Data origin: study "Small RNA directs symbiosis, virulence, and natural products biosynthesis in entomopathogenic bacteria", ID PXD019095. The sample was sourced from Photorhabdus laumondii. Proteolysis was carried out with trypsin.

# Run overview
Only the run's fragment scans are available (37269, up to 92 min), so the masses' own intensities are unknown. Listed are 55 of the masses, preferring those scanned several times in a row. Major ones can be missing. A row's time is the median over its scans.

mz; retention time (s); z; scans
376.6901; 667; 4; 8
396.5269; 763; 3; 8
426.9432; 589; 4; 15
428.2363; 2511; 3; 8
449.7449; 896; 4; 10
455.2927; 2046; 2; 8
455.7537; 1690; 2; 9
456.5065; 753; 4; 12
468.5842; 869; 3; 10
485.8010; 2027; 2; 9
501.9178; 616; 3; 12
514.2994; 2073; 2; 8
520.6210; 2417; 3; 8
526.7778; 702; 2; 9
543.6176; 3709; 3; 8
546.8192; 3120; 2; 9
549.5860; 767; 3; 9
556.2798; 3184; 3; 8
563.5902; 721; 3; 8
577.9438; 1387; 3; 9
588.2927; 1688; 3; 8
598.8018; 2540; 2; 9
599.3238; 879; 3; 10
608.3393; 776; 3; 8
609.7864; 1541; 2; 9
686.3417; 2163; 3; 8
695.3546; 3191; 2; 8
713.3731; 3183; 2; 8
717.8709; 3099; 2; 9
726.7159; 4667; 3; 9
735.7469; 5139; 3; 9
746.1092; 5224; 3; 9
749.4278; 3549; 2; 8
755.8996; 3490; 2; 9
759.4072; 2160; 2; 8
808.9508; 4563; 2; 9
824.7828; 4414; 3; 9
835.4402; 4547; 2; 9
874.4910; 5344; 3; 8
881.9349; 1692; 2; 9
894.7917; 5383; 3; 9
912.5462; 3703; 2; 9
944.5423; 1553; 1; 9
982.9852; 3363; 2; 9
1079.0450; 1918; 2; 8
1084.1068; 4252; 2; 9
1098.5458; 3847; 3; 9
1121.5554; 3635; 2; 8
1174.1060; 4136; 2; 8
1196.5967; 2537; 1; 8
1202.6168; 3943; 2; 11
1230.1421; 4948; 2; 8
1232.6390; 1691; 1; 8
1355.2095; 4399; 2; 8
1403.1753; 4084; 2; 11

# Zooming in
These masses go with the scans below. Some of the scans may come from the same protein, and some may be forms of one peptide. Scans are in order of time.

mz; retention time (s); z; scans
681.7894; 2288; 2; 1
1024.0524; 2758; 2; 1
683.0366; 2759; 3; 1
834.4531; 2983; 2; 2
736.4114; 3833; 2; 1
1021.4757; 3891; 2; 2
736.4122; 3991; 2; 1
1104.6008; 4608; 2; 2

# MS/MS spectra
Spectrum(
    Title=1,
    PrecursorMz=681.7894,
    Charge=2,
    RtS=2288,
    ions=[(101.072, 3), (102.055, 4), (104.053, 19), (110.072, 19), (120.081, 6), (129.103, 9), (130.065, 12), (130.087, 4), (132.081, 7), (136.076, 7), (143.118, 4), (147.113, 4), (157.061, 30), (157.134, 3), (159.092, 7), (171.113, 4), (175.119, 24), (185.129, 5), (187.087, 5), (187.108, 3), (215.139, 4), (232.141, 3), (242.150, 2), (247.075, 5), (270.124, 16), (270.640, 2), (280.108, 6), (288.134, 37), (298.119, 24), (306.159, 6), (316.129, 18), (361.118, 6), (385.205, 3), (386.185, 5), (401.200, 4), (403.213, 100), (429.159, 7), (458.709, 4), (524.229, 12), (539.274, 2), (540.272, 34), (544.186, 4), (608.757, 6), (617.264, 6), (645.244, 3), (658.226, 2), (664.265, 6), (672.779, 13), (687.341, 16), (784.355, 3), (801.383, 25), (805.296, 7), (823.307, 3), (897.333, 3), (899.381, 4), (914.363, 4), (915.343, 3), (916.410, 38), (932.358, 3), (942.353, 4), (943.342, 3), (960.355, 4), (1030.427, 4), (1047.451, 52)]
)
Peak annotations: 102.055 -> a1; 104.053 -> imm(M); 110.072 -> imm(H); 120.081 -> imm(F); 159.092 -> imm(W); 175.119 -> y1; 247.075 -> int MD; 288.134 -> a2; 298.119 -> b2-18; 306.159 -> y2; 316.129 -> b2; 361.118 -> int MDN; 385.205 -> y3-18; 386.185 -> y3-17; 401.200 -> y6(2+); 403.213 -> y3; 429.159 -> b3-18; 458.709 -> y7(2+); 524.229 -> y8(2+); 540.272 -> y4; 544.186 -> b4-18; 608.757 -> y9-17(2+); 617.264 -> y9(2+); 658.226 -> b5-18; 672.779 -> precursor-18(2+); 687.341 -> y5; 784.355 -> y6-17; 801.383 -> y6; 805.296 -> b6-18; 823.307 -> b6; 899.381 -> y7-17; 916.410 -> y7; 942.353 -> b7-18; 943.342 -> b7-17; 1030.427 -> y8-17; 1047.451 -> y8
ID: EWMDNFHPMR
Assignment confidence: 0.99

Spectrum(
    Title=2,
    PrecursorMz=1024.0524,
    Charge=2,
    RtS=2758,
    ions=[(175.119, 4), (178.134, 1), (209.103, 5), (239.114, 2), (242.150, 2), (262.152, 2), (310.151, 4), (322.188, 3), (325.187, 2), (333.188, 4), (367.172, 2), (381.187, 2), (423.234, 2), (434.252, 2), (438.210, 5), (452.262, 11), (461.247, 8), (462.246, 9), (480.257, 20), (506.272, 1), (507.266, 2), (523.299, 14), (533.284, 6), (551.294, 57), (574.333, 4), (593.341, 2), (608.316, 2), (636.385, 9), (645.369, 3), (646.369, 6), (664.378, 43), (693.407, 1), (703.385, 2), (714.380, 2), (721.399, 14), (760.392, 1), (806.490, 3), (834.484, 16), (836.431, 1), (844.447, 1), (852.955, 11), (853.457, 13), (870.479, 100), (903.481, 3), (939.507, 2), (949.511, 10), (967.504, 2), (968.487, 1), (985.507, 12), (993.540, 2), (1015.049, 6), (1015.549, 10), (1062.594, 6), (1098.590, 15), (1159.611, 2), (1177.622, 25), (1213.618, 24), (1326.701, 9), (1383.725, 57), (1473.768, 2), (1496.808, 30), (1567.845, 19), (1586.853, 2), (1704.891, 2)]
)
Peak annotations: 175.119 -> y1; 209.103 -> int HA; 239.114 -> int TH; 242.150 -> b3; 262.152 -> y2; 310.151 -> int ATH; 322.188 -> int HAI; 325.187 -> b4-18; 333.188 -> y3; 367.172 -> int GATH; 381.187 -> int ATHA; 423.234 -> int THAI; 452.262 -> a5; 461.247 -> y4; 462.246 -> b5-18; 480.257 -> b5; 523.299 -> a6; 533.284 -> b6-18; 551.294 -> b6; 574.333 -> y5; 636.385 -> a7; 645.369 -> y6; 646.369 -> b7-18; 664.378 -> b7; 693.407 -> a8; 703.385 -> b8-18; 721.399 -> b8; 806.490 -> a9; 834.484 -> b9; 844.447 -> y16-17(2+); 852.955 -> y16(2+); 853.457 -> y8-17; 870.479 -> y8; 903.481 -> y17(2+); 949.511 -> b10; 967.504 -> y19(2+); 968.487 -> y9-17; 985.507 -> y9; 1015.049 -> precursor-18(2+); 1015.549 -> precursor-18(2+) isotope; 1062.594 -> b11; 1098.590 -> y10; 1159.611 -> b12-18; 1177.622 -> b12; 1213.618 -> y11; 1326.701 -> y12; 1383.725 -> y13; 1473.768 -> b15; 1496.808 -> y14; 1567.845 -> y15; 1586.853 -> b16; 1704.891 -> y16
ID: LGATHAIGIDIDPQAIQASR
Assignment confidence: 0.99

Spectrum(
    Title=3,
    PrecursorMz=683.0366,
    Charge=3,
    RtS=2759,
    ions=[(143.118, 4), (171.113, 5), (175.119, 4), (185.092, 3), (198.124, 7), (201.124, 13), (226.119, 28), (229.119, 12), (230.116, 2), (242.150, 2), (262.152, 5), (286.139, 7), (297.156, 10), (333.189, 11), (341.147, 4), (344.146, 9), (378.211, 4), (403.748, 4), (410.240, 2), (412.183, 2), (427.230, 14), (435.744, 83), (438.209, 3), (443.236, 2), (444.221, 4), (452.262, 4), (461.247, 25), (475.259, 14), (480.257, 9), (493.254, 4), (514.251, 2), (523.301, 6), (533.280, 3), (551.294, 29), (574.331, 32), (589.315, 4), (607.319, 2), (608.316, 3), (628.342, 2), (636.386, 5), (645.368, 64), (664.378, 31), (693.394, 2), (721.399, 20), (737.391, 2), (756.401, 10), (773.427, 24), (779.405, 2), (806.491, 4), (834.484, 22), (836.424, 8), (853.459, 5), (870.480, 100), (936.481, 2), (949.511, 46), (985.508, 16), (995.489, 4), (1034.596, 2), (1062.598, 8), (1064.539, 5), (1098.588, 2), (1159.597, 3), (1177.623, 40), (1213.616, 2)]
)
Same neutral mass as scan 2, at another charge and at about the same time. The peaks in common include that scan's y3, y4, y5, y6, y8, y9, y10 and y11.
Peak annotations: 143.118 -> a2; 171.113 -> b2; 175.119 -> y1; 198.124 -> int PQ-28; 201.124 -> int ID-28; 226.119 -> int PQ; 229.119 -> int ID; 230.116 -> int GAT; 242.150 -> b3; 262.152 -> y2; 286.139 -> int GID; 297.156 -> int PQA; 333.189 -> y3; 341.147 -> int DPQ; 344.146 -> int DID; 378.211 -> y7-18(2+); 410.240 -> int PQAI; 412.183 -> int DPQA; 427.230 -> y8-17(2+); 435.744 -> y8(2+); 443.236 -> y4-18; 444.221 -> y4-17; 452.262 -> a5; 461.247 -> y4; 475.259 -> b10(2+); 480.257 -> b5; 493.254 -> y9(2+); 523.301 -> a6; 533.280 -> b6-18; 551.294 -> b6; 574.331 -> y5; 589.315 -> b12(2+); 628.342 -> y6-17; 636.386 -> a7; 645.368 -> y6; 664.378 -> b7; 721.399 -> b8; 737.391 -> b15(2+); 756.401 -> y7-17; 773.427 -> y7; 806.491 -> a9; 834.484 -> b9; 853.459 -> y8-17; 870.480 -> y8; 949.511 -> b10; 985.508 -> y9; 1034.596 -> a11; 1062.598 -> b11; 1098.588 -> y10; 1177.623 -> b12; 1213.616 -> y11
ID: LGATHAIGIDIDPQAIQASR
Assignment confidence: 0.99

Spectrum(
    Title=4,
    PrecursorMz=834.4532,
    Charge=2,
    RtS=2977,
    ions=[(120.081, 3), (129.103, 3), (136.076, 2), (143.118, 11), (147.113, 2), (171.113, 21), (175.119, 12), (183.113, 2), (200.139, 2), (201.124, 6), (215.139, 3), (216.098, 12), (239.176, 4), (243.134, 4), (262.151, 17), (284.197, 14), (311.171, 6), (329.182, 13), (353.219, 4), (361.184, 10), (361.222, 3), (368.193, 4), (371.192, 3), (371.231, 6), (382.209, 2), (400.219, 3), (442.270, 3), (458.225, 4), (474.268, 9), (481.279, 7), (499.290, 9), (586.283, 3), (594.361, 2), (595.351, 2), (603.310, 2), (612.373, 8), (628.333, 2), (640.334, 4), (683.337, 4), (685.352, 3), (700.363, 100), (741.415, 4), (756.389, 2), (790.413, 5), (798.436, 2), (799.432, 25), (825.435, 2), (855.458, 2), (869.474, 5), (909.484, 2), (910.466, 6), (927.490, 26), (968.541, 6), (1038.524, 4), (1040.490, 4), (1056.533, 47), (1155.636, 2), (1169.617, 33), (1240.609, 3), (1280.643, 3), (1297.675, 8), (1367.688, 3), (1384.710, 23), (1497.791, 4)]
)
Peak annotations: 143.118 -> a2; 171.113 -> b2; 175.119 -> y1; 183.113 -> int IS-18; 201.124 -> int IS; 215.139 -> int LE-28; 216.098 -> int SQ; 243.134 -> int LE; 284.197 -> b3; 311.171 -> int ISQ-18; 329.182 -> int ISQ; 353.219 -> b4-18; 361.184 -> y3; 371.192 -> int QLE; 371.231 -> b4; 400.219 -> y7(2+); 442.270 -> int ISQL; 458.225 -> int SQLE; 474.268 -> y4; 481.279 -> b5-18; 499.290 -> b5; 586.283 -> y5-17; 594.361 -> b6-18; 595.351 -> b6-17; 603.310 -> y5; 612.373 -> b6; 640.334 -> y11-18(2+); 683.337 -> y6-17; 700.363 -> y6; 741.415 -> b7; 790.413 -> y14-17(2+); 799.432 -> y7; 869.474 -> b8; 909.484 -> y8-18; 910.466 -> y8-17; 927.490 -> y8; 968.541 -> b9; 1038.524 -> y9-18; 1056.533 -> y9; 1169.617 -> y10; 1280.643 -> y11-17; 1297.675 -> y11; 1367.688 -> y12-17; 1384.710 -> y12; 1497.791 -> y13
ID: AVISQLEQVPELGER
Assignment confidence: 0.99

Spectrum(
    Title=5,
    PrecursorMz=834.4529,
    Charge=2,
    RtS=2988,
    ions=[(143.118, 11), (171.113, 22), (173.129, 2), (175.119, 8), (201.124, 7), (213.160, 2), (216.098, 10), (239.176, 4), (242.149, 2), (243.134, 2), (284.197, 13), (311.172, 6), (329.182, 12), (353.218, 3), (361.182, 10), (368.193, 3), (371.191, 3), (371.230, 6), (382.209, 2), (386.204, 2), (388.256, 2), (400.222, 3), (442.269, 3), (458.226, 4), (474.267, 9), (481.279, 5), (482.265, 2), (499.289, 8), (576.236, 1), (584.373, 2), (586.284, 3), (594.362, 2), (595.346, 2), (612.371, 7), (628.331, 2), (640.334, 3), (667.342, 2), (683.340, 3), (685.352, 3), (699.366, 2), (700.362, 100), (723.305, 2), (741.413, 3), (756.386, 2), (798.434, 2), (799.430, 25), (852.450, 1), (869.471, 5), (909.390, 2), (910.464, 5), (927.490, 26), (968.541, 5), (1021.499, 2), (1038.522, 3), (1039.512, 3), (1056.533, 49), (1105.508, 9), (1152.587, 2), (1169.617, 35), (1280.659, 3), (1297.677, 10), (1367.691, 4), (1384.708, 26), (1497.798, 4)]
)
The same precursor as scan 4 and at about the same time. Recurring here: scan 4's y7, y7(2+), y8, y9, y10, y11, y12 and y13.
Peak annotations: 143.118 -> a2; 171.113 -> b2; 173.129 -> int IS-28; 175.119 -> y1; 201.124 -> int IS; 213.160 -> int VI; 216.098 -> int SQ; 242.149 -> int QL; 243.134 -> int LE; 284.197 -> b3; 311.172 -> int ISQ-18; 329.182 -> int ISQ; 353.218 -> b4-18; 361.182 -> y3; 371.191 -> int QLE; 371.230 -> b4; 400.222 -> y7(2+); 442.269 -> int ISQL; 458.226 -> int SQLE; 474.267 -> y4; 481.279 -> b5-18; 482.265 -> b5-17; 499.289 -> b5; 584.373 -> a6; 586.284 -> y5-17; 594.362 -> b6-18; 595.346 -> b6-17; 612.371 -> b6; 640.334 -> y11-18(2+); 683.340 -> y6-17; 700.362 -> y6; 741.413 -> b7; 799.430 -> y7; 852.450 -> b8-17; 869.471 -> b8; 910.464 -> y8-17; 927.490 -> y8; 968.541 -> b9; 1038.522 -> y9-18; 1039.512 -> y9-17; 1056.533 -> y9; 1152.587 -> y10-17; 1169.617 -> y10; 1280.659 -> y11-17; 1297.677 -> y11; 1367.691 -> y12-17; 1384.708 -> y12; 1497.798 -> y13
ID: AVISQLEQVPELGER
Assignment confidence: 0.99
Apparently also in the isolation window: EFASEPVWFGDNDR (2+), giving 576.236 -> y5; 723.305 -> y6; 909.390 -> y7; 1105.508 -> y9

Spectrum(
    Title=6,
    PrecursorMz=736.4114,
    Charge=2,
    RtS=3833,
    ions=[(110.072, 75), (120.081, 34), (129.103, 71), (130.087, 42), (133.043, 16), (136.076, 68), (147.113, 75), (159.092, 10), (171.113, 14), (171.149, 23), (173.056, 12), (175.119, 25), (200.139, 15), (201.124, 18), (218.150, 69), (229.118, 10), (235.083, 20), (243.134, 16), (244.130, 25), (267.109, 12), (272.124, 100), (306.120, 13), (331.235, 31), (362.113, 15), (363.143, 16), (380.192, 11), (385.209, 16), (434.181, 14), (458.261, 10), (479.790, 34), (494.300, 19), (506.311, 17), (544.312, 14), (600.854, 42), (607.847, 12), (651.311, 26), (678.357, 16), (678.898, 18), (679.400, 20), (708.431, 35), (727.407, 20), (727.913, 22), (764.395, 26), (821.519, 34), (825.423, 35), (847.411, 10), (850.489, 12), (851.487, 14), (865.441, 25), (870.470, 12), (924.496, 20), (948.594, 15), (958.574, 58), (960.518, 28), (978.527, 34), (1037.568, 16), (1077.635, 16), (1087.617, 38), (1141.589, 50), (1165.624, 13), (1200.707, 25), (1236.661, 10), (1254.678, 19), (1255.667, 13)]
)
Peak annotations: 110.072 -> imm(H); 129.103 -> y1-18; 130.087 -> y1-17; 136.076 -> imm(Y); 147.113 -> y1; 173.056 -> b2; 200.139 -> y2-18; 201.124 -> y2-17; 218.150 -> y2; 243.134 -> int LE; 244.130 -> a3; 267.109 -> int EH; 272.124 -> b3; 331.235 -> y3; 380.192 -> int LEH; 385.209 -> b4; 479.790 -> y8(2+); 494.300 -> y4; 544.312 -> y9(2+); 600.854 -> y10(2+); 651.311 -> b6; 678.898 -> y12(2+); 679.400 -> y12(2+) isotope; 708.431 -> y6; 727.407 -> precursor-18(2+); 727.913 -> precursor-18(2+) isotope; 764.395 -> b7; 821.519 -> y7; 865.441 -> b8; 958.574 -> y8; 960.518 -> b9-18; 978.527 -> b9; 1087.617 -> y9; 1141.589 -> b10; 1200.707 -> y10; 1236.661 -> b11-18; 1254.678 -> b11; 1255.667 -> b11 isotope
ID: N(deam)GVLEHLTLYLAK
Assignment confidence: 0.99

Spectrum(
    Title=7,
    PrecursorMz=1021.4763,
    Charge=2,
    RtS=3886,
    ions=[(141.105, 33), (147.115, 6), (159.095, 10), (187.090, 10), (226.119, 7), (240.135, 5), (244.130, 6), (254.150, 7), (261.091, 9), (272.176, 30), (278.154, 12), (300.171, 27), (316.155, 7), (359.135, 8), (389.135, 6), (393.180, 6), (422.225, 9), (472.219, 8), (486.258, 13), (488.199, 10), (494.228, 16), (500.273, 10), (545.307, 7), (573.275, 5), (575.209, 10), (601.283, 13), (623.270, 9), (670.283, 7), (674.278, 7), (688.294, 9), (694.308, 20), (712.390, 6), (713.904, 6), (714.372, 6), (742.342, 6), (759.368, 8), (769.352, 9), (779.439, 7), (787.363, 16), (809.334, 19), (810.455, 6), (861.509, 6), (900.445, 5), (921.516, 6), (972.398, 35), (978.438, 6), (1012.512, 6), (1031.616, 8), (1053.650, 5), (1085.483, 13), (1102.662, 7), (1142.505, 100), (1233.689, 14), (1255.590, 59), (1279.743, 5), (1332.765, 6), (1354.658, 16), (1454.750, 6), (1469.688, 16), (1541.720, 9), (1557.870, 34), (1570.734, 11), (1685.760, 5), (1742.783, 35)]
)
Peak annotations: 147.115 -> y1; 159.095 -> imm(W); 272.176 -> a2; 278.154 -> y2; 300.171 -> b2; 316.155 -> int TDV; 359.135 -> int WGD; 389.135 -> int GDTD; 393.180 -> y3; 472.219 -> b4; 494.228 -> y4; 623.270 -> y5; 670.283 -> b6-18; 688.294 -> b6; 694.308 -> y6; 759.368 -> a7; 769.352 -> b7-18; 787.363 -> b7; 809.334 -> y7; 900.445 -> b8; 972.398 -> y8; 1085.483 -> y9; 1142.505 -> y10; 1255.590 -> y11; 1354.658 -> y12; 1469.688 -> y13; 1570.734 -> y14; 1685.760 -> y15; 1742.783 -> y16
ID: LWGDTDVIGLYDAETDMK
Assignment confidence: 0.99
Apparently also in the isolation window: KDELPQVMAGLGIAVVSTSK (2+), giving 244.130 -> b2; 422.225 -> y4; 486.258 -> b4; 861.509 -> y9; 1012.512 -> b9; 1031.616 -> y11; 1102.662 -> y12; 1233.689 -> y13; 1332.765 -> y14; 1557.870 -> y16

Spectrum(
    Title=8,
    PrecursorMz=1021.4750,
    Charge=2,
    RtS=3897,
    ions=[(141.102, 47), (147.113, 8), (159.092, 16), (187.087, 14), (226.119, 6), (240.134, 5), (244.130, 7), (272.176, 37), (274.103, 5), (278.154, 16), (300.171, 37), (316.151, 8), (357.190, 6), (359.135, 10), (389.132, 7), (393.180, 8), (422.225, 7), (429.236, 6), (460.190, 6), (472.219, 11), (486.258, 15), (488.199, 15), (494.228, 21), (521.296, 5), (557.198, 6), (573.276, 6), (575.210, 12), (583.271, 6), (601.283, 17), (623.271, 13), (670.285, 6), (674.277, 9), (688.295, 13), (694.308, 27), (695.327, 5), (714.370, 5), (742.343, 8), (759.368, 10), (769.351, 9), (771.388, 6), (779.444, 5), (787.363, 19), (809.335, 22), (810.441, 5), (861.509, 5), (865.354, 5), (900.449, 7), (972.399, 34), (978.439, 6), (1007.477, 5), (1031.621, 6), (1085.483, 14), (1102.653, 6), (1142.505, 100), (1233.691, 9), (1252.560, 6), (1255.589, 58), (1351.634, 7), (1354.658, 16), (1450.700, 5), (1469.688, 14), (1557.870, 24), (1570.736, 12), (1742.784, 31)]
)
The same precursor as scan 7 and at about the same time. The peaks in common include that scan's y8, y9, y10, y11, y12, y13, y14 and y16.
Peak annotations: 147.113 -> y1; 159.092 -> imm(W); 272.176 -> a2; 274.103 -> int GDT; 278.154 -> y2; 300.171 -> b2; 316.151 -> int TDV; 357.190 -> b3; 359.135 -> int WGD; 389.132 -> int GDTD; 393.180 -> y3; 429.236 -> int TDVI; 460.190 -> int WGDT; 472.219 -> b4; 494.228 -> y4; 623.271 -> y5; 670.285 -> b6-18; 688.295 -> b6; 694.308 -> y6; 759.368 -> a7; 769.351 -> b7-18; 787.363 -> b7; 809.335 -> y7; 900.449 -> b8; 972.399 -> y8; 1085.483 -> y9; 1142.505 -> y10; 1255.589 -> y11; 1354.658 -> y12; 1469.688 -> y13; 1570.736 -> y14; 1742.784 -> y16
ID: LWGDTDVIGLYDAETDMK
Assignment confidence: 0.99
Apparently also in the isolation window: KDELPQVMAGLGIAVVSTSK (2+), giving 244.130 -> b2; 422.225 -> y4; 486.258 -> b4; 521.296 -> y5; 810.441 -> b7; 861.509 -> y9; 1031.621 -> y11; 1102.653 -> y12; 1233.691 -> y13; 1557.870 -> y16

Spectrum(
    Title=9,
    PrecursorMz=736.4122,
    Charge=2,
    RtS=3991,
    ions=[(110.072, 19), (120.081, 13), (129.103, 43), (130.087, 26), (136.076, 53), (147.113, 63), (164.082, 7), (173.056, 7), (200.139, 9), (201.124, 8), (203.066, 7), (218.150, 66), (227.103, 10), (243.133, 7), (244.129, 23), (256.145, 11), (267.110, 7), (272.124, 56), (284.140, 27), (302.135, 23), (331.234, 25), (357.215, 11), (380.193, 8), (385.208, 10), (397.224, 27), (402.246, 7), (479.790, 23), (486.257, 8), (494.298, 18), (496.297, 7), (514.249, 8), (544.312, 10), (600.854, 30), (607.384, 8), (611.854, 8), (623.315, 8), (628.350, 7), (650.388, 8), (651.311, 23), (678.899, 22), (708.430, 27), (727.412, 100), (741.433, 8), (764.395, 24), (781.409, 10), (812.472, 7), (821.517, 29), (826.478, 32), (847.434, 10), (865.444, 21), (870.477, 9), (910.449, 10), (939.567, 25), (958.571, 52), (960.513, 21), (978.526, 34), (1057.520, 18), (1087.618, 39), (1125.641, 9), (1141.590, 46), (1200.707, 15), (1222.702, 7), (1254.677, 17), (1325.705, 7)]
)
The same precursor as scan 6, but 3 min later. The peaks in common include that scan's y7, y8, y8(2+), y9, y9(2+), y10, y10(2+) and y12(2+).
Peak annotations: 110.072 -> imm(H); 129.103 -> y1-18; 130.087 -> y1-17; 136.076 -> imm(Y); 147.113 -> y1; 173.056 -> b2; 200.139 -> y2-18; 201.124 -> y2-17; 218.150 -> y2; 243.133 -> int LE; 244.129 -> a3; 267.110 -> int EH; 272.124 -> b3; 331.234 -> y3; 357.215 -> a4; 380.193 -> int LEH; 385.208 -> b4; 479.790 -> y8(2+); 486.257 -> a5; 494.298 -> y4; 514.249 -> b5; 544.312 -> y9(2+); 600.854 -> y10(2+); 607.384 -> y5; 623.315 -> a6; 650.388 -> y11(2+); 651.311 -> b6; 678.899 -> y12(2+); 708.430 -> y6; 727.412 -> precursor-18(2+); 764.395 -> b7; 821.517 -> y7; 847.434 -> b8-18; 865.444 -> b8; 958.571 -> y8; 960.513 -> b9-18; 978.526 -> b9; 1087.618 -> y9; 1141.590 -> b10; 1200.707 -> y10; 1254.677 -> b11; 1325.705 -> b12
ID: N(deam)GVLEHLTLYLAK
Assignment confidence: 0.99

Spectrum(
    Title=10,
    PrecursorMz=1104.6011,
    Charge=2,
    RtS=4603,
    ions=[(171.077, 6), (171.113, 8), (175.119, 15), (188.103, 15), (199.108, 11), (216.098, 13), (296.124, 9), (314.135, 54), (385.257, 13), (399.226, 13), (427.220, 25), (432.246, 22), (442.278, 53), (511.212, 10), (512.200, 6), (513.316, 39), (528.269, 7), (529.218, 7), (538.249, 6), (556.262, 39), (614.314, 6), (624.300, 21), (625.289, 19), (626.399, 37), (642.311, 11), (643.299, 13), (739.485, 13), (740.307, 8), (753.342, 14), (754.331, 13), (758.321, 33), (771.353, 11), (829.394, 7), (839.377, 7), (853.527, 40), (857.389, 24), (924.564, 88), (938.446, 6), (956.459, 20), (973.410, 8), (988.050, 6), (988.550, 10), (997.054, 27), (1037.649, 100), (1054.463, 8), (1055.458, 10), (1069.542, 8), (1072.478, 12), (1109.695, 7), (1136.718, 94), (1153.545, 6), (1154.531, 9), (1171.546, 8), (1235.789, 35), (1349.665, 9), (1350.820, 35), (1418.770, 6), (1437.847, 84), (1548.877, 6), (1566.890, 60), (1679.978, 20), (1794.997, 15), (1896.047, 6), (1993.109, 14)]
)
Peak annotations: 171.113 -> int TP-28; 175.119 -> y1; 188.103 -> a2; 199.108 -> int TP; 216.098 -> b2; 296.124 -> b3-17; 314.135 -> int PTD; 385.257 -> y3; 427.220 -> int PTDL; 442.278 -> y4; 511.212 -> b5-18; 512.200 -> b5-17; 513.316 -> y5; 556.262 -> int PTDLE; 614.314 -> a6; 624.300 -> b6-18; 625.289 -> b6-17; 626.399 -> y6; 642.311 -> b6; 643.299 -> int PTDLES; 739.485 -> y7; 753.342 -> b7-18; 754.331 -> b7-17; 771.353 -> b7; 853.527 -> y8; 924.564 -> y9; 973.410 -> b9; 988.050 -> y19-18(2+); 988.550 -> y19-17(2+); 997.054 -> y19(2+); 1037.649 -> y10; 1054.463 -> b10-18; 1055.458 -> b10-17; 1072.478 -> b10; 1136.718 -> y11; 1153.545 -> b11-18; 1154.531 -> b11-17; 1171.546 -> b11; 1235.789 -> y12; 1350.820 -> y13; 1437.847 -> y14; 1548.877 -> y15-18; 1566.890 -> y15; 1679.978 -> y16; 1794.997 -> y17; 1896.047 -> y18; 1993.109 -> y19
ID: NTPTDLESDVVIANILAGPLR
Assignment confidence: 0.99

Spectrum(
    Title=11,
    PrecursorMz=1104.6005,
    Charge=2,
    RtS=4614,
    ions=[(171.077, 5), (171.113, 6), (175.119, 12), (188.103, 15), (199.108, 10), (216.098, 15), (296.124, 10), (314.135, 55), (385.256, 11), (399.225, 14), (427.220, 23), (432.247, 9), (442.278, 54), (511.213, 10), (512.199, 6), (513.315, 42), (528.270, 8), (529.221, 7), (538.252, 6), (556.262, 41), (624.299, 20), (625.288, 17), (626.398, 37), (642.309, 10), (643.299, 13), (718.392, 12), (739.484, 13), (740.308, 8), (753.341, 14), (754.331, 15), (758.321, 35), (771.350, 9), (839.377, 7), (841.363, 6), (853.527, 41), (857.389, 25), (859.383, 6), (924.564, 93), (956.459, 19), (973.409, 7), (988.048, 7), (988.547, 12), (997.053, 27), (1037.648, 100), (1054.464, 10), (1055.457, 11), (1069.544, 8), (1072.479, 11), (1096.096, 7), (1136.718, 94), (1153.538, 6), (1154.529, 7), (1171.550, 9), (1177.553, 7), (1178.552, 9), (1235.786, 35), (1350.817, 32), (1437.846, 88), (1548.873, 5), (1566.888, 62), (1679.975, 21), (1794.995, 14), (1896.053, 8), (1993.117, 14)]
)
Same precursor as scan 10 and at about the same time. Recurring here: that scan's y13, y14, y15, y16, y17, y18, y19 and y19(2+).
Peak annotations: 171.113 -> int TP-28; 175.119 -> y1; 188.103 -> a2; 199.108 -> int TP; 216.098 -> b2; 296.124 -> b3-17; 314.135 -> int PTD; 385.256 -> y3; 427.220 -> int PTDL; 442.278 -> y4; 511.213 -> b5-18; 512.199 -> b5-17; 513.315 -> y5; 529.221 -> b5; 556.262 -> int PTDLE; 624.299 -> b6-18; 625.288 -> b6-17; 626.398 -> y6; 642.309 -> b6; 643.299 -> int PTDLES; 739.484 -> y7; 753.341 -> b7-18; 754.331 -> b7-17; 771.350 -> b7; 841.363 -> b8-17; 853.527 -> y8; 924.564 -> y9; 973.409 -> b9; 988.048 -> y19-18(2+); 988.547 -> y19-17(2+); 997.053 -> y19(2+); 1037.648 -> y10; 1054.464 -> b10-18; 1055.457 -> b10-17; 1072.479 -> b10; 1096.096 -> precursor-17(2+); 1136.718 -> y11; 1153.538 -> b11-18; 1154.529 -> b11-17; 1171.550 -> b11; 1235.786 -> y12; 1350.817 -> y13; 1437.846 -> y14; 1548.873 -> y15-18; 1566.888 -> y15; 1679.975 -> y16; 1794.995 -> y17; 1896.053 -> y18; 1993.117 -> y19
ID: NTPTDLESDVVIANILAGPLR
Assignment confidence: 0.99

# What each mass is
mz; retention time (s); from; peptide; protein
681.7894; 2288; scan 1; EWMDNFHPMR; prmA
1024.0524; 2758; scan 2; LGATHAIGIDIDPQAIQASR; prmA
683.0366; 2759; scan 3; LGATHAIGIDIDPQAIQASR; prmA
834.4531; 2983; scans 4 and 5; AVISQLEQVPELGER; prmA
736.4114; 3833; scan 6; N(deam)GVLEHLTLYLAK; prmA
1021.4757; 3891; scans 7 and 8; LWGDTDVIGLYDAETDMK; prmA
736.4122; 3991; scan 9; N(deam)GVLEHLTLYLAK; prmA
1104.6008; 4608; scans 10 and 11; NTPTDLESDVVIANILAGPLR; prmA

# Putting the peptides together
- Scans 1, 2, 3, 4, 5, 6, 7, 8, 9, 10 and 11: 6 peptides of Ribosomal protein L11 methyltransferase (prmA, P60092). These scans cover residues 50-82, 98-107, 179-198 and 204-237 of its 296 residues.